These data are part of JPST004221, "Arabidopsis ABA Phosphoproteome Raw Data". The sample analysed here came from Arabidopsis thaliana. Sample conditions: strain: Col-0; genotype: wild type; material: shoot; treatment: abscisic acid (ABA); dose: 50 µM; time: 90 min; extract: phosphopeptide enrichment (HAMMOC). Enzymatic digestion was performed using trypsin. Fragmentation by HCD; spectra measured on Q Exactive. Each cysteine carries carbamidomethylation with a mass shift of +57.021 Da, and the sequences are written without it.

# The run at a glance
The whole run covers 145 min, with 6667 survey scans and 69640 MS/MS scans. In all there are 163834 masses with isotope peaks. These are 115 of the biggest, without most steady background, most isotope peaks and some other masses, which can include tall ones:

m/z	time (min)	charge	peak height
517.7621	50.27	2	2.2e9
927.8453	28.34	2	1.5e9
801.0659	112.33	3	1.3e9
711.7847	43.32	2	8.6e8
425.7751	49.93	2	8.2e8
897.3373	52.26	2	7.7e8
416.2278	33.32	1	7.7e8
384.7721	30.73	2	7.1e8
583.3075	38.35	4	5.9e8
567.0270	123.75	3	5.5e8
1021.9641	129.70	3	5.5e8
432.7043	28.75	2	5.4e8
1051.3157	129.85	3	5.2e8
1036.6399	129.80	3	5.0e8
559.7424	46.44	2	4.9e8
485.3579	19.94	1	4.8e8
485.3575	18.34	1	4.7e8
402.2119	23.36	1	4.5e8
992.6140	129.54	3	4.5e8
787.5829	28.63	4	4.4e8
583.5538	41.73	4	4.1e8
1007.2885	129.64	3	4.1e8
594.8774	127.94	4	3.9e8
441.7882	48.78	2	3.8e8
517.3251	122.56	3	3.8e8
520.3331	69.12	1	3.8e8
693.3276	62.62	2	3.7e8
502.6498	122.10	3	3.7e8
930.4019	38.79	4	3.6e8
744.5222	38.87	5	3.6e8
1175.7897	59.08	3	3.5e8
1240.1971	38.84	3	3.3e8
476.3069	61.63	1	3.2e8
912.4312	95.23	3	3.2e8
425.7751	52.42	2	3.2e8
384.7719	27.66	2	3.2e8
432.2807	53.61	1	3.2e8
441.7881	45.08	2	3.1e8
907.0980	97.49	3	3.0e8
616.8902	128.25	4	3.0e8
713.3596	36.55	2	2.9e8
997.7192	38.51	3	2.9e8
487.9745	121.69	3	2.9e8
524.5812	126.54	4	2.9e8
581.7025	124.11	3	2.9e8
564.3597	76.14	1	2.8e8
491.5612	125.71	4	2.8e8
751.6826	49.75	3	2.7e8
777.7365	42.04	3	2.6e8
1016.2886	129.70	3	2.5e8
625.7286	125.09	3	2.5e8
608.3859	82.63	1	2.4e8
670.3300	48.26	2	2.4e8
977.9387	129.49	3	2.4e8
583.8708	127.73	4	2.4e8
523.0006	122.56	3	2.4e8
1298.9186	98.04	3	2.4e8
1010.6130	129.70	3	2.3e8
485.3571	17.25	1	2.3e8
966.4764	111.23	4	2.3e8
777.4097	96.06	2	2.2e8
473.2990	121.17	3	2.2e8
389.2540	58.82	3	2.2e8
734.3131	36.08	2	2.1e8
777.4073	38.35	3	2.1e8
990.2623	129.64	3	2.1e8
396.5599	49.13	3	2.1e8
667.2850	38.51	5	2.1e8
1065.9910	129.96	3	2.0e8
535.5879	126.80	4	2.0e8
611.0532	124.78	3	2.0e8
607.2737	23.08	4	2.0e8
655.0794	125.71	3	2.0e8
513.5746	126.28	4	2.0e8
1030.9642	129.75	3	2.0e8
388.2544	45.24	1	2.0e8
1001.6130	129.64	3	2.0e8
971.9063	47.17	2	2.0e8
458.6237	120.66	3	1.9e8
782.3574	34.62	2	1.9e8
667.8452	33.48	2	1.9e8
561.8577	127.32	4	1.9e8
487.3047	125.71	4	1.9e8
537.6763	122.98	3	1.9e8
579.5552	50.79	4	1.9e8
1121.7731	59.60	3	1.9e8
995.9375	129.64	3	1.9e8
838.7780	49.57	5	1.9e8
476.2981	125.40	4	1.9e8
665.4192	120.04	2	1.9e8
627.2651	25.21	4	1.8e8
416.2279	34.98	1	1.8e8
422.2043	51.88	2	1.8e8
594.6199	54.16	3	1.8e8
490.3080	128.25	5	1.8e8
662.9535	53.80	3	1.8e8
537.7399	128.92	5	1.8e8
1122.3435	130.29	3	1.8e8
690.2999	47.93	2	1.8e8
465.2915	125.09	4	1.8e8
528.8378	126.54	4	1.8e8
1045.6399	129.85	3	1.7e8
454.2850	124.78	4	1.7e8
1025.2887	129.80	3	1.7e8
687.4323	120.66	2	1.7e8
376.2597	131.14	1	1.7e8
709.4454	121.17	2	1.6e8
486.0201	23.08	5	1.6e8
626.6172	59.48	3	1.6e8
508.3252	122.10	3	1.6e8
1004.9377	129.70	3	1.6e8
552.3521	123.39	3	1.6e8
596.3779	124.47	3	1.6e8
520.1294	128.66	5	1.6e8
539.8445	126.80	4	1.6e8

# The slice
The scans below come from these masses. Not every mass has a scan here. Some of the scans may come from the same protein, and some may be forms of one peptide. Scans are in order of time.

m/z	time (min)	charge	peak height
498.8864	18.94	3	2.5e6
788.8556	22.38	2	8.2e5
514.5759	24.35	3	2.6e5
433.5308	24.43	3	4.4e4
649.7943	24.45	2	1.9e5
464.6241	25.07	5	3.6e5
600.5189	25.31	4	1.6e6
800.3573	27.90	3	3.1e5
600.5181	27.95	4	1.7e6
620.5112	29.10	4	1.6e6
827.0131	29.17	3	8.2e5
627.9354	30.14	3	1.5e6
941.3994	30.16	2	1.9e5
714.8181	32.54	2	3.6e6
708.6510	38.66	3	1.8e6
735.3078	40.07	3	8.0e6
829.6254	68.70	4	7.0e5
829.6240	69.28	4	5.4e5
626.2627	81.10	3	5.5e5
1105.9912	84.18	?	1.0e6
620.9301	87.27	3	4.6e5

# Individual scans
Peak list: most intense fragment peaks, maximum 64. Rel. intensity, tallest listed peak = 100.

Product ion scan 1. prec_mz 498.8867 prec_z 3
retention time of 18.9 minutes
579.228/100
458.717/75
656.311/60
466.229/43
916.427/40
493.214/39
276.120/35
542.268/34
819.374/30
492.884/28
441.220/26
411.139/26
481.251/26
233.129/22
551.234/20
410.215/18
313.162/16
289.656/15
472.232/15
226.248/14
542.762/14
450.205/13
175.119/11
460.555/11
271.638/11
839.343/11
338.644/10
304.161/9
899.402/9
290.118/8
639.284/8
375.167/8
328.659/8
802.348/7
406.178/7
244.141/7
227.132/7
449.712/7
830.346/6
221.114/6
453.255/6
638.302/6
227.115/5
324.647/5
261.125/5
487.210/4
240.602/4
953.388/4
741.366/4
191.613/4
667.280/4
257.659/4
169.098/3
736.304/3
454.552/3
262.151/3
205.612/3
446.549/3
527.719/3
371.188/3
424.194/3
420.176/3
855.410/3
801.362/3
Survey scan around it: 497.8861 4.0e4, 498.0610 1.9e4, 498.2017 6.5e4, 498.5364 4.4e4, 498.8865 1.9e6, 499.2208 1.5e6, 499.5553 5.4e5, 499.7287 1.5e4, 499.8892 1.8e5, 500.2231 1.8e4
Explained peaks: 175.119 = y1 +R | 304.161 = y2 +E | 441.220 = y3 +H | 221.114 = y3^2+ | 542.268 = y4 +T | 271.638 = y4^2+ | 656.311 = y5 +N | 328.659 = y5^2+ | 819.374 = y6 +Y | 916.427 = y7 +P | 458.717 = y7^2+ | 542.762 = y9^2+ +PA | 244.141 = b2 +SR | 411.139 = b3 +S[+79.9663] | 579.228 = b5 +PA | 290.118 = b5^2+ | 338.644 = b6^2+ +P | 839.343 = b7 +Y | 420.176 = b7^2+ | 953.388 = b8 +N | 527.719 = b9^2+ +T | 424.194 = y3-17 | 638.302 = y5-18 | 639.284 = y5-17 | 801.362 = y6-18 | 802.348 = y6-17 | 899.402 = y7-17 | 449.712 = y7-18^2+ | 450.205 = y7-17^2+ | 227.115 = b2-17 | 313.162 = b3-98 | 410.215 = b4-98 | 205.612 = b4-98^2+ | 481.251 = b5-98 | 289.656 = b6-98^2+ | 741.366 = b7-98 | 371.188 = b7-98^2+ | 855.410 = b8-98 | 551.234 = a5 | 466.229 = precursor-98^3+ | 492.884 = precursor-18^3+ | 493.214 = precursor-17^3+ | 169.098 = internal PA | 233.129 = internal PY-28 | 261.125 = internal PY | 375.167 = internal PYN
Sequences that fit:
* SRS[+79.9663]PAPYNTHER | 99%

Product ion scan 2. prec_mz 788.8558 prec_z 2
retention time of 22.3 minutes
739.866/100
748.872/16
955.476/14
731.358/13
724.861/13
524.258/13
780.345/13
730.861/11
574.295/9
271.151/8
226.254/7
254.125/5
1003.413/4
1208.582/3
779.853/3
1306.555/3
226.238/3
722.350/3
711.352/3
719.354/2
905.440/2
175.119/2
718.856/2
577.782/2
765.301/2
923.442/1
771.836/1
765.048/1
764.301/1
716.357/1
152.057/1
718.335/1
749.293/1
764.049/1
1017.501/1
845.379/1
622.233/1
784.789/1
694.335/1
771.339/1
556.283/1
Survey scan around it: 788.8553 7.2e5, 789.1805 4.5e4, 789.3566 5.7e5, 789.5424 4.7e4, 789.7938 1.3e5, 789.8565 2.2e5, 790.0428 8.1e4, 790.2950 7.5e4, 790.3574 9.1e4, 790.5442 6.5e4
Explained peaks: 175.119 = y1 +R | 574.295 = y5 | 711.352 = y6 +H | 955.476 = y8 +PF | 1306.555 = y11 +PSS[+79.9663] | 271.151 = b2 +NR | 622.233 = b5 +PSS[+79.9663] | 1003.413 = b8 +PFH | 556.283 = y5-18 | 1208.582 = y11-98 | 254.125 = b2-17 | 524.258 = b5-98 | 905.440 = b8-98 | 739.866 = precursor-98^2+ | 779.853 = precursor-18^2+ | 780.345 = precursor-17^2+
Sequences that fit:
* NRPSS[+79.9663]PFHPSQSR | 85%
* NRPS[+79.9663]SPFHPSQSR | 5%

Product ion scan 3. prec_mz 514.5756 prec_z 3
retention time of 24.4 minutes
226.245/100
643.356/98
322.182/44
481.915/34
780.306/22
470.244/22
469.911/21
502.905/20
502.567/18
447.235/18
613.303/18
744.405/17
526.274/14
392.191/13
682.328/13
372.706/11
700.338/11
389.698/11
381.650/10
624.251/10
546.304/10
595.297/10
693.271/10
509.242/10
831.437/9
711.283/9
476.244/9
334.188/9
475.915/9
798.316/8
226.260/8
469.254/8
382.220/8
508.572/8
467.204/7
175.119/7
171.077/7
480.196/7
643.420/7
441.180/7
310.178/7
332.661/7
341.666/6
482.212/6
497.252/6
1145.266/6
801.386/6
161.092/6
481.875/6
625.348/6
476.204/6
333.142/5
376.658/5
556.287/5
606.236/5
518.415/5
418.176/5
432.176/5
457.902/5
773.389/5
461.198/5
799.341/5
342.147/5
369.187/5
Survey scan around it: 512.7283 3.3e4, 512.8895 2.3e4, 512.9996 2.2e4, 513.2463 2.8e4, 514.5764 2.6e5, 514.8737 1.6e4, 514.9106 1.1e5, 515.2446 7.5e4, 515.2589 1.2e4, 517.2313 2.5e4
Explained peaks: 310.178 = y2 +YK | 447.235 = y3 +H | 546.304 = y4 +V | 643.356 = y5 +P | 322.182 = y5^2+ | 744.405 = y6 +T | 372.706 = y6^2+ | 831.437 = y7 +S | 480.196 = b4 | 624.251 = b6 +SG | 711.283 = b7 +S | 798.316 = b8 +S | 382.220 = b4-98 | 469.254 = b5-98 | 526.274 = b6-98 | 606.236 = b6-18 | 613.303 = b7-98 | 693.271 = b7-18 | 700.338 = b8-98 | 780.306 = b8-18 | 801.386 = b9-98 | 441.180 = b9-18^2+ | 481.915 = precursor-98^3+ | 508.572 = precursor-18^3+ | 333.142 = internal GSST | 334.188 = internal PVH | 497.252 = internal PVHY
Sequences that fit:
* S[+79.9663]RGVSGSSTPVHYK | 90%
* SRGVS[+79.9663]GSSTPVHYK | 5%

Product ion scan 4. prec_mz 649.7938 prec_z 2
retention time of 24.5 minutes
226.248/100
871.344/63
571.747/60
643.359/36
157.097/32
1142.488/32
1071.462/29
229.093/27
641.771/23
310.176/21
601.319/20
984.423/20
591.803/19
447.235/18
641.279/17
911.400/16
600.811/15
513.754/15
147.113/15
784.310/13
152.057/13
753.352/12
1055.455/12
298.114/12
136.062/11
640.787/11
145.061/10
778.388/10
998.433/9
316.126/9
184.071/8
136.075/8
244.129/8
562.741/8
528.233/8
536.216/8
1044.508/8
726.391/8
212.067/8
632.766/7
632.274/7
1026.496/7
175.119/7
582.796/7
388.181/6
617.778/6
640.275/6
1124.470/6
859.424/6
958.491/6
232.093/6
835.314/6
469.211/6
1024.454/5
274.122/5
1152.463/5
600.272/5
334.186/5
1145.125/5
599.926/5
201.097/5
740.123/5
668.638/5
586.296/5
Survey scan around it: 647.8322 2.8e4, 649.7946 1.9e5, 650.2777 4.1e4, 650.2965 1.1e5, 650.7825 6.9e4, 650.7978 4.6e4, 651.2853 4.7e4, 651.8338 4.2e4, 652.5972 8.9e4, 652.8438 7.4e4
Against scan 3, this peptide measures about 243.13 Da lighter. The peaks in common include that scan's y2, y3 and y5.
Explained peaks: 147.113 = y1 +K | 310.176 = y2 +Y | 447.235 = y3 +H | 643.359 = y5 +PV | 911.400 = y7 +ST[+79.9663] | 998.433 = y8 +S | 1055.455 = y9 +G | 528.233 = y9^2+ | 1142.488 = y10 +S | 571.747 = y10^2+ | 157.097 = b2 +GV | 244.129 = b3 +S | 388.181 = b5 +GS | 1152.463 = b11 | 726.391 = y6-98 | 1044.508 = y10-98 | 1124.470 = y10-18 | 562.741 = y10-18^2+ | 640.787 = precursor-18^2+ | 641.279 = precursor-17^2+ | 232.093 = internal SGS | 334.186 = internal PVH | 136.075 = imm(Y)
Sequences that fit:
* GVSGSST[+79.9663]PVHYK | 90%
* GVSGSS[+79.9663]TPVHYK | 10%

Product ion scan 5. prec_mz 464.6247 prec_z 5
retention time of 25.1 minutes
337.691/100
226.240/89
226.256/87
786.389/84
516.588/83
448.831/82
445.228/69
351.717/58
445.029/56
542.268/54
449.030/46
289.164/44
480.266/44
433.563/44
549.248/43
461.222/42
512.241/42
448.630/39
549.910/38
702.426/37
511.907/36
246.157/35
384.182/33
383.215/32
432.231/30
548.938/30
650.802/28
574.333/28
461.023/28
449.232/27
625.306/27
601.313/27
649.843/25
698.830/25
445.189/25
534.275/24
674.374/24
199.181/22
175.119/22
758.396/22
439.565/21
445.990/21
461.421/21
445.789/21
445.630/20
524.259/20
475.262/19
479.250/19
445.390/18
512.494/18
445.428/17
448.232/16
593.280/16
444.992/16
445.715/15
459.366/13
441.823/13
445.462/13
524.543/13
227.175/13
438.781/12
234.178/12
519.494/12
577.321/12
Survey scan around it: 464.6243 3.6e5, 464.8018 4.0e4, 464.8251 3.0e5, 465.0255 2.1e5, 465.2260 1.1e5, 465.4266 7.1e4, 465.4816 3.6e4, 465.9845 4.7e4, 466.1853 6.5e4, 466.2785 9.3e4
Explained peaks: 175.119 = y1 +R | 246.157 = y2 +A | 383.215 = y3 +H | 480.266 = y4 +P | 577.321 = y5 +P | 289.164 = y5^2+ | 674.374 = y6 +P | 337.691 = y6^2+ | 698.830 = y12^2+ | 511.907 = y13^3+ +H | 593.280 = y15^3+ +PF | 542.268 = b5 | 786.389 = b7 +PF | 549.248 = b14^3+ | 601.313 = y11-98^2+ | 649.843 = y12-98^2+ | 524.259 = b5-18 | 758.396 = a7 | 445.029 = precursor-98^5+ | 461.023 = precursor-18^5+ | 461.222 = precursor-17^5+ | 445.228 = precursor-98^5+ 13C | 445.428 = precursor-98^5+ 13C2 | 445.630 = precursor-98^5+ 13C3 | 461.421 = precursor-17^5+ 13C | 512.241 = y13^3+ 13C
Sequences that fit:
* NRPSSPFHPSQSRS[+79.9663]PPPHAR | 55%
* NRPSSPFHPSQS[+79.9663]RSPPPHAR | 25%
* NRPSSPFHPS[+79.9663]QSRSPPPHAR | 20%

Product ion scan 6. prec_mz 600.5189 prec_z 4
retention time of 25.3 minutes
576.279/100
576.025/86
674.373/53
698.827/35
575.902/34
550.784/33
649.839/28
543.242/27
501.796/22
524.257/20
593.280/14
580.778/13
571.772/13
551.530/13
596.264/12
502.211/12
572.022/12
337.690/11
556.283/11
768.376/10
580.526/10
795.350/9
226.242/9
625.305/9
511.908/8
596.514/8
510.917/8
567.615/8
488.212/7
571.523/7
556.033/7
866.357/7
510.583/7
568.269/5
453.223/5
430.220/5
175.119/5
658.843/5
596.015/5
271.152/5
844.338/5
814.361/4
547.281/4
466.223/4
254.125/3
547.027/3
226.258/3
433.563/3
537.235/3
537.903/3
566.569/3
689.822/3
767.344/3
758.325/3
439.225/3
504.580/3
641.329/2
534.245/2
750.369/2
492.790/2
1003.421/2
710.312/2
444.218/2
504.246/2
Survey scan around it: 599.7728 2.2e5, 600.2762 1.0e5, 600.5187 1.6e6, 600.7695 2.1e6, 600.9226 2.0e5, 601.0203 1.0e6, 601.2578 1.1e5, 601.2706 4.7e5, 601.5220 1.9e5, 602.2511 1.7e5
Against scan 2, this peptide measures about 822.35 Da heavier. The peaks in common include that scan's b2, b8 and y1.
Explained peaks: 175.119 = y1 +R | 674.373 = y6 | 337.690 = y6^2+ | 698.827 = y12^2+ | 466.223 = y12^3+ | 511.908 = y13^3+ +H | 593.280 = y15^3+ +PF | 710.312 = y18^3+ +PSS[+79.9663] | 271.152 = b2 +NR | 866.357 = b7 | 1003.421 = b8 +H | 502.211 = b8^2+ | 575.902 = b14^3+ | 534.245 = y9-17^2+ | 649.839 = y12-98^2+ | 689.822 = y12-18^2+ | 254.125 = b2-17 | 524.257 = b5-98 | 768.376 = b7-98 | 453.223 = b8-98^2+ | 814.361 = b14-98^2+ | 576.025 = precursor-98^4+ | 596.015 = precursor-18^4+ | 596.264 = precursor-17^4+ | 556.283 = internal PSQSR | 576.279 = precursor-98^4+ 13C | 596.514 = precursor-17^4+ 13C
Sequences that fit:
* NRPSS[+79.9663]PFHPSQSRS[+79.9663]PPPHAR | 55%
* NRPS[+79.9663]SPFHPSQSRS[+79.9663]PPPHAR | 15%
* NRPSS[+79.9663]PFHPSQS[+79.9663]RSPPPHAR | 10%
* NRPSS[+79.9663]PFHPS[+79.9663]QSRSPPPHAR | 5%
* another sequence or form | 15%

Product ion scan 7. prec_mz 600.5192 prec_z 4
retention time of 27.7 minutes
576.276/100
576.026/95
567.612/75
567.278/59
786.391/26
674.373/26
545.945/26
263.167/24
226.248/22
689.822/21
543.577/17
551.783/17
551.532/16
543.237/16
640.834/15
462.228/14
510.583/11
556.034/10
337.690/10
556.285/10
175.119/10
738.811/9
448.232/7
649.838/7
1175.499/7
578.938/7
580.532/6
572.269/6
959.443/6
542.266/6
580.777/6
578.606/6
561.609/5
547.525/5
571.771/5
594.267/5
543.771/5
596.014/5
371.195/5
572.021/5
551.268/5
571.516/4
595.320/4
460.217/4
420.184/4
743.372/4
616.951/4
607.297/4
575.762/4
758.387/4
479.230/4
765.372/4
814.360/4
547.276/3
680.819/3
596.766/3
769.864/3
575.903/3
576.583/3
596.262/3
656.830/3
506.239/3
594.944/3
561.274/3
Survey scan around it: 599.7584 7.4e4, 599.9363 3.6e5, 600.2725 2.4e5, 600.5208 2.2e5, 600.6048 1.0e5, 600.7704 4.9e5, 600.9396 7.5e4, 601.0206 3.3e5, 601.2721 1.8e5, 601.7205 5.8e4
Explained peaks: 175.119 = y1 +R | 674.373 = y6 | 337.690 = y6^2+ | 738.811 = y12^2+ | 542.266 = b5 | 786.391 = b7 +PF | 462.228 = b8^2+ +H | 575.903 = b14^3+ | 689.822 = y12-98^2+ | 814.360 = b14-98^2+ | 576.026 = precursor-98^4+ | 596.014 = precursor-18^4+ | 596.262 = precursor-17^4+ | 576.276 = precursor-98^4+ 13C
Sequences that fit:
* NRPSSPFHPSQS[+79.9663]RS[+79.9663]PPPHAR | 45%
* NRPSSPFHPS[+79.9663]QSRS[+79.9663]PPPHAR | 35%
* NRPSSPFHPS[+79.9663]QS[+79.9663]RSPPPHAR | 10%

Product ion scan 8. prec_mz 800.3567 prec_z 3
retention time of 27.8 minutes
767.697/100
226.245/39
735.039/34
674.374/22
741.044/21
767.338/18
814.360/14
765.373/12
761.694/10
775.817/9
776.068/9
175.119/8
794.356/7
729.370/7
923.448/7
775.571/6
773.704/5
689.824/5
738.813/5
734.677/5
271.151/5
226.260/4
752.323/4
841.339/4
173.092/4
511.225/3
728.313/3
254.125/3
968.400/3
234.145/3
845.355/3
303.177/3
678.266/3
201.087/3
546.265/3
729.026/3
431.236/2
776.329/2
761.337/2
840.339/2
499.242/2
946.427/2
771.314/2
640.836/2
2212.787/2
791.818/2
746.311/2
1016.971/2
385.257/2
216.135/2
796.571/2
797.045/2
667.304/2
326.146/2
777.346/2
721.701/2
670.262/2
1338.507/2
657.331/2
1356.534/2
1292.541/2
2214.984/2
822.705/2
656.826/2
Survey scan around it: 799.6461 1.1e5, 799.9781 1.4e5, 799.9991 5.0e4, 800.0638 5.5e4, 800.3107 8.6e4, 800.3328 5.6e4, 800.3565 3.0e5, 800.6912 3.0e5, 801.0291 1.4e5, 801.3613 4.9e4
Explained peaks: 175.119 = y1 +R | 674.374 = y6 | 499.242 = y8^2+ +RS[+79.9663] | 1292.541 = y10 +QS[+79.9663] | 738.813 = y12^2+ +PS | 271.151 = b2 +NR | 923.448 = b8 | 689.824 = y12-98^2+ | 254.125 = b2-17 | 814.360 = b14-98^2+ | 767.697 = precursor-98^3+ | 794.356 = precursor-18^3+
Sequences that fit:
* NRPSSPFHPSQS[+79.9663]RS[+79.9663]PPPHAR | 55%
* NRPSSPFHPS[+79.9663]QSRS[+79.9663]PPPHAR | 35%

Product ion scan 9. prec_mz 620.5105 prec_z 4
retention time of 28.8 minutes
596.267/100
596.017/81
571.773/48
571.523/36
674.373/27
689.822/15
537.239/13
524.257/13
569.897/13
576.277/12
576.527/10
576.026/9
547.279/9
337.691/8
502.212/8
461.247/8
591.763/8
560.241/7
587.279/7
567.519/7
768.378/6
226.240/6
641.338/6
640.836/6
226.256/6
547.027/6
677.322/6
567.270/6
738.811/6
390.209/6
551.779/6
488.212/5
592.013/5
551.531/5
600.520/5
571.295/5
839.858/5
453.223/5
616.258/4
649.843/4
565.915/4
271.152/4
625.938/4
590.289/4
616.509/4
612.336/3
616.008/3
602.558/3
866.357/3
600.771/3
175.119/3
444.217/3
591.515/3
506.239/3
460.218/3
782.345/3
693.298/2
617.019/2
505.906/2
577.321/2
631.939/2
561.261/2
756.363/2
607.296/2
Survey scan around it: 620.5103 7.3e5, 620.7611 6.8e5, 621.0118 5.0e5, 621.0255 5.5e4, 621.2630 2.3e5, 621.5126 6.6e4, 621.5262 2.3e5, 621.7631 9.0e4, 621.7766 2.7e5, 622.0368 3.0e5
Explained peaks: 175.119 = y1 +R | 577.321 = y5 | 674.373 = y6 +P | 337.691 = y6^2+ | 738.811 = y12^2+ | 271.152 = b2 +NR | 866.357 = b7 | 502.212 = b8^2+ +H | 602.558 = b14^3+ | 689.822 = y12-98^2+ | 524.257 = b5-98 | 768.378 = b7-98 | 453.223 = b8-98^2+ | 596.017 = precursor-98^4+ | 616.008 = precursor-18^4+ | 616.258 = precursor-17^4+ | 596.267 = precursor-98^4+ 13C | 616.509 = precursor-17^4+ 13C
Sequences that fit:
* NRPSS[+79.9663]PFHPSQS[+79.9663]RS[+79.9663]PPPHAR | 35%
* NRPSS[+79.9663]PFHPS[+79.9663]QSRS[+79.9663]PPPHAR | 25%
* NRPS[+79.9663]SPFHPSQS[+79.9663]RS[+79.9663]PPPHAR | 10%
* NRPS[+79.9663]SPFHPS[+79.9663]QSRS[+79.9663]PPPHAR | 10%
* another sequence or form | 20%

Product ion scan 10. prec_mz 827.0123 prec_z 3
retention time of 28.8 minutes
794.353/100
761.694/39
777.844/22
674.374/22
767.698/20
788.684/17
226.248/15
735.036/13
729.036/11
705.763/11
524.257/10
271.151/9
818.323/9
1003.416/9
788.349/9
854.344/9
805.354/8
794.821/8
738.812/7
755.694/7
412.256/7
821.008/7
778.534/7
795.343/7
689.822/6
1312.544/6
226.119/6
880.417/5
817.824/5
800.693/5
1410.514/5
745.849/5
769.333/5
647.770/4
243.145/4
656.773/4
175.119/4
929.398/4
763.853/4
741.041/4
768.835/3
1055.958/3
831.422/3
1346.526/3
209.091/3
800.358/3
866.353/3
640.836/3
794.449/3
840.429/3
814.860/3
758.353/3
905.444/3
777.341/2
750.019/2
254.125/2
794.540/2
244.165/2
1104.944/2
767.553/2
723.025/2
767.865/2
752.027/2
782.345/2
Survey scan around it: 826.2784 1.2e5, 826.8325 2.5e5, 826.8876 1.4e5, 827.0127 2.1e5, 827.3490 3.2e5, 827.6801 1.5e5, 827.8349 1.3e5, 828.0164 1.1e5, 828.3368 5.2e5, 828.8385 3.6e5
Explained peaks: 175.119 = y1 +R | 674.374 = y6 | 738.812 = y12^2+ | 929.398 = y15^2+ +PFH | 1104.944 = y18^2+ +PSS[+79.9663] | 271.151 = b2 +NR | 866.353 = b7 | 1003.416 = b8 +H | 689.822 = y12-98^2+ | 758.353 = y13-98^2+ | 880.417 = y15-98^2+ | 1055.958 = y18-98^2+ | 254.125 = b2-17 | 524.257 = b5-98 | 905.444 = b8-98 | 854.344 = b14-98^2+ | 794.353 = precursor-98^3+ | 821.008 = precursor-18^3+
Sequences that fit:
* NRPSS[+79.9663]PFHPS[+79.9663]QSRS[+79.9663]PPPHAR | 40%
* NRPSS[+79.9663]PFHPSQS[+79.9663]RS[+79.9663]PPPHAR | 40%
* another sequence or form | 20%

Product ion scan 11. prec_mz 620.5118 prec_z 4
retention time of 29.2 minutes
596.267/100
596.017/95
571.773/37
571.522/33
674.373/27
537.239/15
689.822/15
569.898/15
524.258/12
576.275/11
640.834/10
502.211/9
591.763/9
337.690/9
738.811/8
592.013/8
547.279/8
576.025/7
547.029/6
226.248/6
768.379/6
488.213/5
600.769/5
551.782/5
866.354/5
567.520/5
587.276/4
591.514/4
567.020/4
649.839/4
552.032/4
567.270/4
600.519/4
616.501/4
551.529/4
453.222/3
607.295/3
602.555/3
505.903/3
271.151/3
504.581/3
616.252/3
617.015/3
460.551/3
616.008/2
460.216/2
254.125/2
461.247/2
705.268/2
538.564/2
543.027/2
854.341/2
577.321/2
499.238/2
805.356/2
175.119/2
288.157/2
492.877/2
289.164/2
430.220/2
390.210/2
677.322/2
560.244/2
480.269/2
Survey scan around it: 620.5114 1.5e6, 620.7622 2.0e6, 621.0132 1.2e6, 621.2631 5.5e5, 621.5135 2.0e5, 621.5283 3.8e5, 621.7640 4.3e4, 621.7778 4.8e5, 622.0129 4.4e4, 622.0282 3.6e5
Explained peaks: 175.119 = y1 +R | 480.269 = y4 +PHA | 577.321 = y5 +P | 289.164 = y5^2+ | 674.373 = y6 +P | 337.690 = y6^2+ | 499.238 = y8^2+ +RS[+79.9663] | 738.811 = y12^2+ | 492.877 = y12^3+ | 538.564 = y13^3+ +H | 271.151 = b2 +NR | 866.354 = b7 | 502.211 = b8^2+ +H | 602.555 = b14^3+ | 689.822 = y12-98^2+ | 254.125 = b2-17 | 524.258 = b5-98 | 768.379 = b7-98 | 453.222 = b8-98^2+ | 854.341 = b14-98^2+ | 596.017 = precursor-98^4+ | 616.008 = precursor-18^4+ | 616.252 = precursor-17^4+ | 596.267 = precursor-98^4+ 13C | 616.501 = precursor-17^4+ 13C
Sequences that fit:
* NRPSS[+79.9663]PFHPSQS[+79.9663]RS[+79.9663]PPPHAR | 40%
* NRPSS[+79.9663]PFHPS[+79.9663]QSRS[+79.9663]PPPHAR | 25%
* NRPS[+79.9663]SPFHPSQS[+79.9663]RS[+79.9663]PPPHAR | 15%
* NRPS[+79.9663]SPFHPS[+79.9663]QSRS[+79.9663]PPPHAR | 5%
* another sequence or form | 15%

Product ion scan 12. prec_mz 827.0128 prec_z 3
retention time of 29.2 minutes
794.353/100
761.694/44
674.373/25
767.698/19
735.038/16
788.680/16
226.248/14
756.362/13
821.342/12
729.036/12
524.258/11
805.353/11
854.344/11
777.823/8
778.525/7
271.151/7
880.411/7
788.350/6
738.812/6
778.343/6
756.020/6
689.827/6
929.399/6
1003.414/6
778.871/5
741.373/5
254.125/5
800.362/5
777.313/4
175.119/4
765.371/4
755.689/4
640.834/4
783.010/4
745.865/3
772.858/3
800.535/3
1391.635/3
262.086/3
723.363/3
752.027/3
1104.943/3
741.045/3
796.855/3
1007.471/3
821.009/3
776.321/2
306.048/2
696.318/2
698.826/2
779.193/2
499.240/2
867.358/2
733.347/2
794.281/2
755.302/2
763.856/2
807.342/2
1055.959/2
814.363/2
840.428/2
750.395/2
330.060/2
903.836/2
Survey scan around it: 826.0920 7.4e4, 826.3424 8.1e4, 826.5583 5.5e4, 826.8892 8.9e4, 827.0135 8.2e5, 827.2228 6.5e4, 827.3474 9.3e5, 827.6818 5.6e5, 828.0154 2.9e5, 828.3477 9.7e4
Explained peaks: 175.119 = y1 +R | 674.373 = y6 | 499.240 = y8^2+ +RS[+79.9663] | 738.812 = y12^2+ | 807.342 = y13^2+ +H | 929.399 = y15^2+ +PF | 1104.943 = y18^2+ +PSS[+79.9663] | 271.151 = b2 +NR | 1003.414 = b8 | 689.827 = y12-98^2+ | 880.411 = y15-98^2+ | 1055.959 = y18-98^2+ | 254.125 = b2-17 | 524.258 = b5-98 | 854.344 = b14-98^2+ | 794.353 = precursor-98^3+ | 821.009 = precursor-18^3+ | 821.342 = precursor-17^3+
Sequences that fit:
* NRPSS[+79.9663]PFHPSQS[+79.9663]RS[+79.9663]PPPHAR | 45%
* NRPSS[+79.9663]PFHPS[+79.9663]QSRS[+79.9663]PPPHAR | 40%
* another sequence or form | 15%

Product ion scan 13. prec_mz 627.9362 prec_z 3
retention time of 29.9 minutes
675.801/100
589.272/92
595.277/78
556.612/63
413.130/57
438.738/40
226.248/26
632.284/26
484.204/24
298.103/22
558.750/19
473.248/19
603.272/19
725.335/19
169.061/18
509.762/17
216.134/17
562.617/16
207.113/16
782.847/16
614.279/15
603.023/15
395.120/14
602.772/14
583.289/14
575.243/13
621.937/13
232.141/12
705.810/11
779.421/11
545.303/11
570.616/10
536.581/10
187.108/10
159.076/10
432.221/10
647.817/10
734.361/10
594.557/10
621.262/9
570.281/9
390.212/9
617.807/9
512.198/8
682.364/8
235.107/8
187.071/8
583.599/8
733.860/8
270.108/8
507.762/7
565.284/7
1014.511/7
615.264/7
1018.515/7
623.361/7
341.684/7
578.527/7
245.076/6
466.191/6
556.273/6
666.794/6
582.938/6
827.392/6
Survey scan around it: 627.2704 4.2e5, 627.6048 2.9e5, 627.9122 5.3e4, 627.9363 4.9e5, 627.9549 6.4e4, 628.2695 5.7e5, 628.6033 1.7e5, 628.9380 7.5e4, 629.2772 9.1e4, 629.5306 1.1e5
Explained peaks: 232.141 = y2 +GR | 432.221 = y4 +AE | 545.303 = y5 +L | 682.364 = y6 +H | 341.684 = y6^2+ | 779.421 = y7 +P | 390.212 = y7^2+ | 438.738 = y8^2+ +P | 614.279 = y11^2+ +PSS[+79.9663] | 575.243 = y15^3+ | 159.076 = b2 +SA | 473.248 = y9-98^2+ | 705.810 = y13-98^2+ | 595.277 = precursor-98^3+ | 621.937 = precursor-18^3+
Sequences that fit:
* SASKS[+79.9663]NPSS[+79.9663]PPHLAEGR | 85%
* SAS[+79.9663]KSNPSS[+79.9663]PPHLAEGR | 5%

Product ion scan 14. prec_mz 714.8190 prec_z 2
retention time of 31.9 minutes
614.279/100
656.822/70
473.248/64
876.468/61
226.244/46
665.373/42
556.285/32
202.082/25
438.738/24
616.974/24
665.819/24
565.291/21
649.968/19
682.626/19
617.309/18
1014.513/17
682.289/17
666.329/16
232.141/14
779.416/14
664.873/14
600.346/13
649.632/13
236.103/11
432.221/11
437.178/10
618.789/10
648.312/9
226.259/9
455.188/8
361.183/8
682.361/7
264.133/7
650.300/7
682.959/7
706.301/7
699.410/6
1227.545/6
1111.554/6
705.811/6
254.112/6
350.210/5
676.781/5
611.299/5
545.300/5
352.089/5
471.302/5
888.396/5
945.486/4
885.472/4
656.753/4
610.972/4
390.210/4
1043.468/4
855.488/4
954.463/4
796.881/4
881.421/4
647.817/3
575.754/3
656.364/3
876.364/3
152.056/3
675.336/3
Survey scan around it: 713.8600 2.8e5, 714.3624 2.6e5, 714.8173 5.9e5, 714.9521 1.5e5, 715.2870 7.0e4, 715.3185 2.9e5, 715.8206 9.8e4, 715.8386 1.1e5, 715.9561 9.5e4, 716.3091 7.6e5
Compared with scan 13, this peptide measures about 453.16 Da lighter. The peaks in common include scan 13's y2, y4, y5, y6, y7, y7^2+, y8^2+ and y11^2+.
Explained peaks: 232.141 = y2 +GR | 361.183 = y3 +E | 432.221 = y4 +A | 545.300 = y5 +L | 682.361 = y6 +H | 779.416 = y7 +P | 390.210 = y7^2+ | 876.468 = y8 +P | 438.738 = y8^2+ | 1043.468 = y9 +S[+79.9663] | 1227.545 = y11 +PS | 614.279 = y11^2+ | 202.082 = b2 +SN | 945.486 = y9-98 | 473.248 = y9-98^2+ | 565.291 = y11-98^2+ | 455.188 = b5-98 | 705.811 = precursor-18^2+ | 706.301 = precursor-17^2+ | 352.089 = internal PSS[+79.9663]
Sequences that fit:
* SNPSS[+79.9663]PPHLAEGR | 99%

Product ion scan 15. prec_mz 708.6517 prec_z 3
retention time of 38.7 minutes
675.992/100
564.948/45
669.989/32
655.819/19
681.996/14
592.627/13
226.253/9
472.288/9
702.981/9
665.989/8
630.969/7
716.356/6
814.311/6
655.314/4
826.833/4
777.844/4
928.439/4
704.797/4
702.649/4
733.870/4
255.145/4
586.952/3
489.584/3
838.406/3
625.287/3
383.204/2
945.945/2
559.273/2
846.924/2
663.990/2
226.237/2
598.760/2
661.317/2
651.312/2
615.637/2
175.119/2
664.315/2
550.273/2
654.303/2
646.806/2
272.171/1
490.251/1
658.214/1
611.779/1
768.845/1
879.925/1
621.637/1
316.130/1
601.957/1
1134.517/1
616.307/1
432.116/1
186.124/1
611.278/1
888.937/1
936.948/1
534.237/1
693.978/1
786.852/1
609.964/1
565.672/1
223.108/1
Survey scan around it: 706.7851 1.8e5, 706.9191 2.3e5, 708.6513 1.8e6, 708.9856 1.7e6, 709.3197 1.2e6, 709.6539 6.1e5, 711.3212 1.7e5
Explained peaks: 175.119 = y1 +R | 272.171 = y2 +P | 472.288 = y4 +VT | 716.356 = y6 +ED | 928.439 = y8 +PD | 655.819 = y11^2+ +PRE | 733.870 = y12^2+ +R | 846.924 = y14^2+ +PE | 564.948 = y14^3+ | 432.116 = b3 +Y[+79.9663]ST | 658.214 = b5 +PE | 814.311 = b6 +R | 534.237 = b8^2+ +PR | 598.760 = b9^2+ +E | 704.797 = b11^2+ +PD | 826.833 = b13^2+ +ED | 255.145 = y2-17 | 838.406 = y14-17^2+ | 888.937 = y15-17^2+ | 675.992 = precursor-98^3+ | 702.649 = precursor-18^3+ | 702.981 = precursor-17^3+ | 383.204 = internal PER
Sequences that fit:
* Y[+79.9663]STPERPREPDEDVTPR | 40%
* YS[+79.9663]TPERPREPDEDVTPR | 35%
* YST[+79.9663]PERPREPDEDVTPR | 25%

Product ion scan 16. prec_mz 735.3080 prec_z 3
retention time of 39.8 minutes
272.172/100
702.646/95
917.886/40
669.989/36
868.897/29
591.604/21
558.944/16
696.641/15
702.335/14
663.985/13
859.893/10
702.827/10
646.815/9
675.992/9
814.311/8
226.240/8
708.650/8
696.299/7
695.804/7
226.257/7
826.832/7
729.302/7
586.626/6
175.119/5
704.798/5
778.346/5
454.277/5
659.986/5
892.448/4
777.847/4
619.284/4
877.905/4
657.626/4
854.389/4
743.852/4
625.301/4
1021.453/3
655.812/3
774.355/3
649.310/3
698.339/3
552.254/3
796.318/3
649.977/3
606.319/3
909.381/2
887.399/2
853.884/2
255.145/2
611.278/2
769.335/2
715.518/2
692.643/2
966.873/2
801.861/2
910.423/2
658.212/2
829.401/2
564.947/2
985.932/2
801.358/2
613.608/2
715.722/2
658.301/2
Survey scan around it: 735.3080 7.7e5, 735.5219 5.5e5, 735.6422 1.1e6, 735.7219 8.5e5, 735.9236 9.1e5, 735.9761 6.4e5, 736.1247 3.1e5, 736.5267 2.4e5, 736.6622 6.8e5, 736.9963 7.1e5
Explained peaks: 175.119 = y1 +R | 272.172 = y2 +P | 552.254 = y4 +VT[+79.9663] | 796.318 = y6 +ED | 695.804 = y11^2+ | 591.604 = y14^3+ +PER | 658.212 = b5 | 814.311 = b6 +R | 704.798 = b11^2+ | 826.832 = b13^2+ +ED | 966.873 = b15^2+ +VT[+79.9663] | 255.145 = y2-17 | 454.277 = y4-98 | 910.423 = y8-98 | 646.815 = y11-98^2+ | 655.812 = b11-98^2+ | 777.847 = b13-98^2+ | 917.886 = b15-98^2+ | 702.646 = precursor-98^3+ | 729.302 = precursor-18^3+ | 696.299 = y11^2+ 13C | 778.346 = b13-98^2+ 13C
Sequences that fit:
* YS[+79.9663]TPERPREPDEDVT[+79.9663]PR | 55%
* YST[+79.9663]PERPREPDEDVT[+79.9663]PR | 30%

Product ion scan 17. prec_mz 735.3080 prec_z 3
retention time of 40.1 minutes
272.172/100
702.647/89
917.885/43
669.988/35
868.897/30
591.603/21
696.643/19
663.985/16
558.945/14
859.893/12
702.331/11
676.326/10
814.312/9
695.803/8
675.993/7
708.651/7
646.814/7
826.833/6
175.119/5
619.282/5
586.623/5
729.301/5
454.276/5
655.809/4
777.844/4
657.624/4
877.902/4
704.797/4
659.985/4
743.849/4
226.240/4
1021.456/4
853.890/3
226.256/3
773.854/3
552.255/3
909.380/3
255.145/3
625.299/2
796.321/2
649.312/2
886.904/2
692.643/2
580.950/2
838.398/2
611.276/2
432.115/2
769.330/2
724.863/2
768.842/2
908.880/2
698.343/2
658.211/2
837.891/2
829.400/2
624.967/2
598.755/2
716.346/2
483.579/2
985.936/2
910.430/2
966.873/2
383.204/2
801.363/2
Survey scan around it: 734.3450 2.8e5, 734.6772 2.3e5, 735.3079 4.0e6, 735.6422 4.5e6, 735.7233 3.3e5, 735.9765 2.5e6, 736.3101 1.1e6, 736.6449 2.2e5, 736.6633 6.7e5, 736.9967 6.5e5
Explained peaks: 175.119 = y1 +R | 272.172 = y2 +P | 552.255 = y4 +VT[+79.9663] | 796.321 = y6 +ED | 695.803 = y11^2+ | 773.854 = y12^2+ +R | 886.904 = y14^2+ +PE | 591.603 = y14^3+ | 432.115 = b3 +YS[+79.9663]T | 658.211 = b5 +PE | 814.312 = b6 +R | 598.755 = b9^2+ +PRE | 704.797 = b11^2+ +PD | 826.833 = b13^2+ +ED | 966.873 = b15^2+ +VT[+79.9663] | 255.145 = y2-17 | 454.276 = y4-98 | 698.343 = y6-98 | 910.430 = y8-98 | 646.814 = y11-98^2+ | 724.863 = y12-98^2+ | 877.902 = y14-18^2+ | 655.809 = b11-98^2+ | 777.844 = b13-98^2+ | 917.885 = b15-98^2+ | 702.647 = precursor-98^3+ | 729.301 = precursor-18^3+ | 383.204 = internal PER
Sequences that fit:
* YS[+79.9663]TPERPREPDEDVT[+79.9663]PR | 60%
* YST[+79.9663]PERPREPDEDVT[+79.9663]PR | 35%

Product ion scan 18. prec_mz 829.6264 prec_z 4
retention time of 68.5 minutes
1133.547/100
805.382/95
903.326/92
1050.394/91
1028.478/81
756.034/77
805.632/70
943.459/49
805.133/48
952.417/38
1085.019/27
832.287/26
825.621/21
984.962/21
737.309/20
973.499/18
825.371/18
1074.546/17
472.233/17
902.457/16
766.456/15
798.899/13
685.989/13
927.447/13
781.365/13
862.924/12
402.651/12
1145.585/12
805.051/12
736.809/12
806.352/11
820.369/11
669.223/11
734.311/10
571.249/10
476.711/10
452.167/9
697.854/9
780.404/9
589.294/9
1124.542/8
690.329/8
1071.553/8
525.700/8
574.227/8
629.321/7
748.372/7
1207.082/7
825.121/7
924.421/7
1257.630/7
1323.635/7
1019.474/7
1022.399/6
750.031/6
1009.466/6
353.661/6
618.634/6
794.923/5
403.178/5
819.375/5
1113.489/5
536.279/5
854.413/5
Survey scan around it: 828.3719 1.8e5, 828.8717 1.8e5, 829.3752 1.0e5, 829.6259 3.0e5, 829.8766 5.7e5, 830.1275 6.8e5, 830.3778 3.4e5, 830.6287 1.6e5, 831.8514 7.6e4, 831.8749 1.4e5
Explained peaks: 943.459 = y8 | 472.233 = y8^2+ | 1071.553 = y9 +K | 536.279 = y9^2+ | 1257.630 = y10 +W | 629.321 = y10^2+ | 697.854 = y11^2+ +H | 748.372 = y12^2+ +T | 798.899 = y13^2+ +T | 862.924 = y14^2+ +Q | 927.447 = y15^2+ +E | 618.634 = y15^3+ | 984.962 = y16^2+ +D | 1028.478 = y17^2+ +S | 685.989 = y17^3+ | 1085.019 = y18^2+ +I | 1133.547 = y19^2+ +P | 756.034 = y19^3+ | 1207.082 = y20^2+ +F | 805.051 = y20^3+ | 669.223 = b5 | 832.287 = b6 +Y | 903.326 = b7 +A | 452.167 = b7^2+ | 1050.394 = b8 +F | 525.700 = b8^2+ | 574.227 = b9^2+ +P | 854.413 = y14-17^2+ | 1019.474 = y17-18^2+ | 1124.542 = y19-18^2+ | 571.249 = b5-98 | 734.311 = b6-98 | 403.178 = b7-98^2+ | 952.417 = b8-98 | 476.711 = b8-98^2+ | 1022.399 = a8 | 805.133 = precursor-98^4+ | 825.121 = precursor-18^4+ | 825.371 = precursor-17^4+ | 805.382 = precursor-98^4+ 13C | 805.632 = precursor-98^4+ 13C2 | 825.621 = precursor-17^4+ 13C
Sequences that fit:
* RS[+79.9663]ESEYAFPISDEQTTHWKPQQQASER | 55%
* RSES[+79.9663]EYAFPISDEQTTHWKPQQQASER | 45%

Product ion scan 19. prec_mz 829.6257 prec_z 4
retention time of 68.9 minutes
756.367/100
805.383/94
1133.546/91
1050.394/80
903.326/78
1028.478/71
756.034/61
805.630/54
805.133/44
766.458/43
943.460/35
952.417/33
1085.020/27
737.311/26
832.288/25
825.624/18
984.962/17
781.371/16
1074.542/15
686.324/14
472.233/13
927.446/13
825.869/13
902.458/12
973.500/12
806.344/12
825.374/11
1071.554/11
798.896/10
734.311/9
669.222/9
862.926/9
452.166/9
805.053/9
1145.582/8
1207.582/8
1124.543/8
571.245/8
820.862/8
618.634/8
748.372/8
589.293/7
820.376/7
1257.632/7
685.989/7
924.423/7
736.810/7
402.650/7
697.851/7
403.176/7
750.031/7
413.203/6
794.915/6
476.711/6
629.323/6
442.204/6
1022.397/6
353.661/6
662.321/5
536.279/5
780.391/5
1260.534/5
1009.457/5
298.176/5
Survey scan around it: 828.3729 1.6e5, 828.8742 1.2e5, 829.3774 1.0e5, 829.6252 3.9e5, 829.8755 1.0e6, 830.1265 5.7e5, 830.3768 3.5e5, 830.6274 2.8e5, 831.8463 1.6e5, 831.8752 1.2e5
Explained peaks: 943.460 = y8 | 472.233 = y8^2+ | 1071.554 = y9 +K | 536.279 = y9^2+ | 1257.632 = y10 +W | 629.323 = y10^2+ | 697.851 = y11^2+ +H | 748.372 = y12^2+ +T | 798.896 = y13^2+ +T | 862.926 = y14^2+ +Q | 927.446 = y15^2+ +E | 618.634 = y15^3+ | 984.962 = y16^2+ +D | 1028.478 = y17^2+ +S | 685.989 = y17^3+ | 1085.020 = y18^2+ +I | 1133.546 = y19^2+ +P | 756.034 = y19^3+ | 805.053 = y20^3+ +F | 669.222 = b5 | 832.288 = b6 +Y | 903.326 = b7 +A | 452.166 = b7^2+ | 1050.394 = b8 +F | 1260.534 = b10 +PI | 1124.543 = y19-18^2+ | 442.204 = b4-98 | 571.245 = b5-98 | 734.311 = b6-98 | 403.176 = b7-98^2+ | 952.417 = b8-98 | 476.711 = b8-98^2+ | 1022.397 = a8 | 805.133 = precursor-98^4+ | 825.374 = precursor-17^4+ | 298.176 = internal PIS | 413.203 = internal PISD | 686.324 = y17^3+ 13C | 756.367 = y19^3+ 13C | 805.383 = precursor-98^4+ 13C | 805.630 = precursor-98^4+ 13C2 | 825.624 = precursor-17^4+ 13C | 825.869 = precursor-17^4+ 13C2
Sequences that fit:
* RS[+79.9663]ESEYAFPISDEQTTHWKPQQQASER | 55%
* RSES[+79.9663]EYAFPISDEQTTHWKPQQQASER | 45%

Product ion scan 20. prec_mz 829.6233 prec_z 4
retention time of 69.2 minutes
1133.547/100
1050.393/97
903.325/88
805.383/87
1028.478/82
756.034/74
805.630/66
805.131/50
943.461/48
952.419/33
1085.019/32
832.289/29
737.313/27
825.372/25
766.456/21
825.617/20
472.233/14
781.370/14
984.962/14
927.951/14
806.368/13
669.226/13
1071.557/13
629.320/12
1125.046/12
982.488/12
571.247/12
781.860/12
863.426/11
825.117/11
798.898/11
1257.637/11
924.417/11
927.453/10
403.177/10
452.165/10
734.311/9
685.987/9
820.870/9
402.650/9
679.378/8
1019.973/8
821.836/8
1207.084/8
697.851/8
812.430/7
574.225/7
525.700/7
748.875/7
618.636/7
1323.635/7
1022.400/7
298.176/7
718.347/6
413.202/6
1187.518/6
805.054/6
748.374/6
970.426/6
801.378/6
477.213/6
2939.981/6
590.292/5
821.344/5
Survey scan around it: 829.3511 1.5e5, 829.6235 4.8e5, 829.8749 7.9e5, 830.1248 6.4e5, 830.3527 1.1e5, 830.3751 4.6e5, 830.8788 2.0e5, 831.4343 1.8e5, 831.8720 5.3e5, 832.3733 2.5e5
Explained peaks: 590.292 = y5 | 718.347 = y6 +Q | 943.461 = y8 +PQ | 472.233 = y8^2+ | 1071.557 = y9 +K | 1257.637 = y10 +W | 629.320 = y10^2+ | 697.851 = y11^2+ +H | 748.374 = y12^2+ +T | 798.898 = y13^2+ +T | 927.453 = y15^2+ +EQ | 618.636 = y15^3+ | 984.962 = y16^2+ +D | 1028.478 = y17^2+ +S | 685.987 = y17^3+ | 1085.019 = y18^2+ +I | 1133.547 = y19^2+ +P | 756.034 = y19^3+ | 1207.084 = y20^2+ +F | 805.054 = y20^3+ | 669.226 = b5 | 832.289 = b6 +Y | 903.325 = b7 +A | 452.165 = b7^2+ | 1050.393 = b8 +F | 525.700 = b8^2+ | 574.225 = b9^2+ +P | 1019.973 = y17-17^2+ | 571.247 = b5-98 | 734.311 = b6-98 | 403.177 = b7-98^2+ | 952.419 = b8-98 | 1022.400 = a8 | 805.131 = precursor-98^4+ | 825.117 = precursor-18^4+ | 825.372 = precursor-17^4+ | 298.176 = internal PIS | 413.202 = internal PISD | 748.875 = y12^2+ 13C | 805.383 = precursor-98^4+ 13C | 805.630 = precursor-98^4+ 13C2 | 825.617 = precursor-17^4+ 13C | 927.951 = y15^2+ 13C
Sequences that fit:
* RS[+79.9663]ESEYAFPISDEQTTHWKPQQQASER | 60%
* RSES[+79.9663]EYAFPISDEQTTHWKPQQQASER | 40%

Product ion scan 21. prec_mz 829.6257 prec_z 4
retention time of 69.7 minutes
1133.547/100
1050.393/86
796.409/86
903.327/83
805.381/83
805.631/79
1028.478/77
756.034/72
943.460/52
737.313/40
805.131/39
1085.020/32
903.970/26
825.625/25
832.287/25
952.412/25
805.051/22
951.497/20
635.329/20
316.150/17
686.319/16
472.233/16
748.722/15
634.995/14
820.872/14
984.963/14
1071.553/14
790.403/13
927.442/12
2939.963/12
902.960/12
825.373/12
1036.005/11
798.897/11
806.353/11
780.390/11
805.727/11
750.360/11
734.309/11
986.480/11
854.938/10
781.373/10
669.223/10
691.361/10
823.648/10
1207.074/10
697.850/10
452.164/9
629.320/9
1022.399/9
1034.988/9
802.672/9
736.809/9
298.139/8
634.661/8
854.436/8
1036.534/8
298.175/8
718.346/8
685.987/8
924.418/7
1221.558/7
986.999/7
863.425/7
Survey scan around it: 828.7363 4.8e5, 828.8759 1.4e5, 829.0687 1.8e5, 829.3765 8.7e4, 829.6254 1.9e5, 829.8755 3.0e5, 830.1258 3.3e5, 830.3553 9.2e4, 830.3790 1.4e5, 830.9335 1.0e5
Explained peaks: 718.346 = y6 | 943.460 = y8 +PQ | 472.233 = y8^2+ | 1071.553 = y9 +K | 629.320 = y10^2+ +W | 697.850 = y11^2+ +H | 798.897 = y13^2+ +TT | 927.442 = y15^2+ +EQ | 984.963 = y16^2+ +D | 1028.478 = y17^2+ +S | 685.987 = y17^3+ | 1085.020 = y18^2+ +I | 1133.547 = y19^2+ +P | 756.034 = y19^3+ | 1207.074 = y20^2+ +F | 805.051 = y20^3+ | 669.223 = b5 | 832.287 = b6 +Y | 903.327 = b7 +A | 452.164 = b7^2+ | 1050.393 = b8 +F | 734.309 = b6-98 | 952.412 = b8-98 | 1022.399 = a8 | 805.131 = precursor-98^4+ | 825.373 = precursor-17^4+ | 298.139 = internal ISD-18 | 298.175 = internal PIS | 316.150 = internal ISD | 686.319 = y17^3+ 13C | 805.381 = precursor-98^4+ 13C | 805.631 = precursor-98^4+ 13C2 | 825.625 = precursor-17^4+ 13C
Sequences that fit:
* RS[+79.9663]ESEYAFPISDEQTTHWKPQQQASER | 55%
* RSES[+79.9663]EYAFPISDEQTTHWKPQQQASER | 45%

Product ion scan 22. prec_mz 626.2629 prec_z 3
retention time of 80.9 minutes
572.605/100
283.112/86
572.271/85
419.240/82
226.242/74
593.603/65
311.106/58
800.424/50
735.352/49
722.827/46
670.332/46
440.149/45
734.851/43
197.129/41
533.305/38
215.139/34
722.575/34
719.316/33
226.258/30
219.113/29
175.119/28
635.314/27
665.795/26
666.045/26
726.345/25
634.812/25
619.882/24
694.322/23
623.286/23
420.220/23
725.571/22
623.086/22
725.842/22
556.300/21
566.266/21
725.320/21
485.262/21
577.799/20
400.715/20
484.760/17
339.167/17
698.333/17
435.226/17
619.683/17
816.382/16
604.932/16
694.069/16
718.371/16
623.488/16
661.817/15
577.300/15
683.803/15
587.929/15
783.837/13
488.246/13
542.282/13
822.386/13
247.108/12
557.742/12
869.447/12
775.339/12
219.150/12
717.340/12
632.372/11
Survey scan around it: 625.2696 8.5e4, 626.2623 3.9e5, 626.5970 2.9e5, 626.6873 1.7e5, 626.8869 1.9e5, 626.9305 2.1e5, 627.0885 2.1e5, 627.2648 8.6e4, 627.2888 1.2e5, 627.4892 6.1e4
Explained peaks: 175.119 = y1 +R | 419.240 = y3 +PF | 556.300 = y4 +H | 800.424 = y6 +PF | 400.715 = y6^2+ | 683.803 = y11^2+ | 719.316 = y12^2+ +A | 783.837 = y13^2+ +E | 311.106 = b2 +M[+15.9949]Y | 440.149 = b3 +E | 869.447 = y7-98 | 435.226 = y7-98^2+ | 484.760 = y8-98^2+ | 577.300 = y10-98^2+ | 634.812 = y11-98^2+ | 670.332 = y12-98^2+ | 734.851 = y13-98^2+ | 816.382 = y14-98^2+ | 247.108 = b2-64 | 283.112 = a2 | 593.603 = precursor-98^3+ | 604.932 = precursor-64^3+ | 485.262 = y8-98^2+ 13C | 577.799 = y10-98^2+ 13C | 635.314 = y11-98^2+ 13C | 735.352 = y13-98^2+ 13C
Sequences that fit:
* M[+15.9949]YEADANVS[+79.9663]PFHPFR | 99%

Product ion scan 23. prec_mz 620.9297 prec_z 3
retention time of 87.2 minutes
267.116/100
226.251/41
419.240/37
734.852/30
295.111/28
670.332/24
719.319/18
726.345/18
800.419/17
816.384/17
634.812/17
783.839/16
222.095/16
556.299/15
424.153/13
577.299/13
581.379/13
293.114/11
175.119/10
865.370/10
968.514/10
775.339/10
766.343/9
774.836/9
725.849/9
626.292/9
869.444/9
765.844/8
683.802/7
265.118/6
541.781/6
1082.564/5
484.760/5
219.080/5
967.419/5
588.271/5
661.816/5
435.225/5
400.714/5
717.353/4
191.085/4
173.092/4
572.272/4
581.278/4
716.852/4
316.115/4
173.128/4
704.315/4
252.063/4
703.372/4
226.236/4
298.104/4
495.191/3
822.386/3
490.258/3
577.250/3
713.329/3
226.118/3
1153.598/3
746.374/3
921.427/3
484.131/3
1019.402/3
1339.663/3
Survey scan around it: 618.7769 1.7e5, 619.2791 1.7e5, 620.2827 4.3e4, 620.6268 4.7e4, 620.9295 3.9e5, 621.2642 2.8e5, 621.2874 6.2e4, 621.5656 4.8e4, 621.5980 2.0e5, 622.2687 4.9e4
Compared with scan 22, the neutral mass is about 16.00 Da lighter. Recurring here: scan 22's y1, y3, y4, y6, y6^2+, y11^2+, y12^2+ and y13^2+. Shifted by that mass: that scan's b2 to 295.111, b3 to 424.153.
Explained peaks: 175.119 = y1 +R | 419.240 = y3 +PF | 556.299 = y4 +H | 703.372 = y5 +F | 800.419 = y6 +P | 400.714 = y6^2+ | 967.419 = y7 +S[+79.9663] | 626.292 = y10^2+ +ANV | 683.802 = y11^2+ +D | 719.319 = y12^2+ +A | 783.839 = y13^2+ +E | 865.370 = y14^2+ +Y | 577.250 = y14^3+ | 295.111 = b2 +MY | 424.153 = b3 +E | 495.191 = b4 +A | 869.444 = y7-98 | 435.225 = y7-98^2+ | 968.514 = y8-98 | 484.760 = y8-98^2+ | 541.781 = y9-98^2+ | 1153.598 = y10-98 | 577.299 = y10-98^2+ | 634.812 = y11-98^2+ | 1339.663 = y12-98 | 670.332 = y12-98^2+ | 734.852 = y13-98^2+ | 774.836 = y13-18^2+ | 816.384 = y14-98^2+ | 267.116 = a2 | 588.271 = precursor-98^3+ | 265.118 = internal YE-28 | 293.114 = internal YE | 298.104 = internal EAD-18 | 316.115 = internal EAD | 775.339 = y13-18^2+ 13C
Sequences that fit:
* MYEADANVS[+79.9663]PFHPFR | 99%

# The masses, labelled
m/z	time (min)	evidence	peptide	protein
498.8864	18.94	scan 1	SRS[+79.9663]PAPYNTHER	Phospholipase-like protein (PEARLI 4) family protein (A0A5S9WZT4)
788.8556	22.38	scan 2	NRPSS[+79.9663]PFHPSQSR (site uncertain)	Phospholipase-like protein (PEARLI 4) family protein (A0A5S9WZT4)
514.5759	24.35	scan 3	S[+79.9663]RGVSGSSTPVHYK (site uncertain)	Phospholipase-like protein (PEARLI 4) family protein (A0A5S9WZT4)
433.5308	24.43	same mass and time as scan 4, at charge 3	GVSGSST[+79.9663]PVHYK (site uncertain)	Phospholipase-like protein (PEARLI 4) family protein (A0A5S9WZT4)
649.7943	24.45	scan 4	GVSGSST[+79.9663]PVHYK (site uncertain)	Phospholipase-like protein (PEARLI 4) family protein (A0A5S9WZT4)
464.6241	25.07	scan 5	NRPSSPFHPSQSRS[+79.9663]PPPHAR (site uncertain)	Phospholipase-like protein (PEARLI 4) family protein (A0A5S9WZT4)
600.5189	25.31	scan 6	NRPSS[+79.9663]PFHPSQSRS[+79.9663]PPPHAR (site uncertain)	Phospholipase-like protein (PEARLI 4) family protein (A0A5S9WZT4)
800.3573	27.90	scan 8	NRPSSPFHPSQS[+79.9663]RS[+79.9663]PPPHAR (site uncertain)	Phospholipase-like protein (PEARLI 4) family protein (A0A5S9WZT4)
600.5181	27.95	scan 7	NRPSSPFHPSQS[+79.9663]RS[+79.9663]PPPHAR (site uncertain)	Phospholipase-like protein (PEARLI 4) family protein (A0A5S9WZT4)
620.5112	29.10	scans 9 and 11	NRPSS[+79.9663]PFHPSQS[+79.9663]RS[+79.9663]PPPHAR (site uncertain)	Phospholipase-like protein (PEARLI 4) family protein (A0A5S9WZT4)
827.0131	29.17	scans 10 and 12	NRPSS[+79.9663]PFHPSQS[+79.9663]RS[+79.9663]PPPHAR (site uncertain)	Phospholipase-like protein (PEARLI 4) family protein (A0A5S9WZT4)
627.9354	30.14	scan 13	SASKS[+79.9663]NPSS[+79.9663]PPHLAEGR (site uncertain)	Phospholipase-like protein (PEARLI 4) family protein (A0A5S9WZT4)
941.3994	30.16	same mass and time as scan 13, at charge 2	SASKS[+79.9663]NPSS[+79.9663]PPHLAEGR (site uncertain)	Phospholipase-like protein (PEARLI 4) family protein (A0A5S9WZT4)
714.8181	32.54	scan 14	SNPSS[+79.9663]PPHLAEGR	Phospholipase-like protein (PEARLI 4) family protein (A0A5S9WZT4)
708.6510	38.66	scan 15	Y[+79.9663]STPERPREPDEDVTPR (site uncertain)	Phospholipase-like protein (PEARLI 4) family protein (A0A5S9WZT4)
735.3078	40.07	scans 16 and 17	YS[+79.9663]TPERPREPDEDVT[+79.9663]PR (site uncertain)	Phospholipase-like protein (PEARLI 4) family protein (A0A5S9WZT4)
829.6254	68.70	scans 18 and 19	RS[+79.9663]ESEYAFPISDEQTTHWKPQQQASER (site uncertain)	Phospholipase-like protein (PEARLI 4) family protein (A0A5S9WZT4)
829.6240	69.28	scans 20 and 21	RS[+79.9663]ESEYAFPISDEQTTHWKPQQQASER (site uncertain)	Phospholipase-like protein (PEARLI 4) family protein (A0A5S9WZT4)
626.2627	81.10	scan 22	M[+15.9949]YEADANVS[+79.9663]PFHPFR	Phospholipase-like protein (PEARLI 4) family protein (A0A5S9WZT4)
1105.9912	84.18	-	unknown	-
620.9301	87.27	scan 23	MYEADANVS[+79.9663]PFHPFR	Phospholipase-like protein (PEARLI 4) family protein (A0A5S9WZT4)

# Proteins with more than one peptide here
- Scans 1, 2, 3, 4, 5, 6, 7, 8, 11, 12, 13, 14, 15, 16, 17, 18, 19, 20, 21, 22 and 23: 10 peptides of Phospholipase-like protein (PEARLI 4) family protein (C24_LOCUS8322, A0A5S9WZT4). These scans cover residues 49-65, 76-102, 115-131, 164-190, 209-228 and 297-310 of its 547 residues. Scans 9 and 10 may belong here too.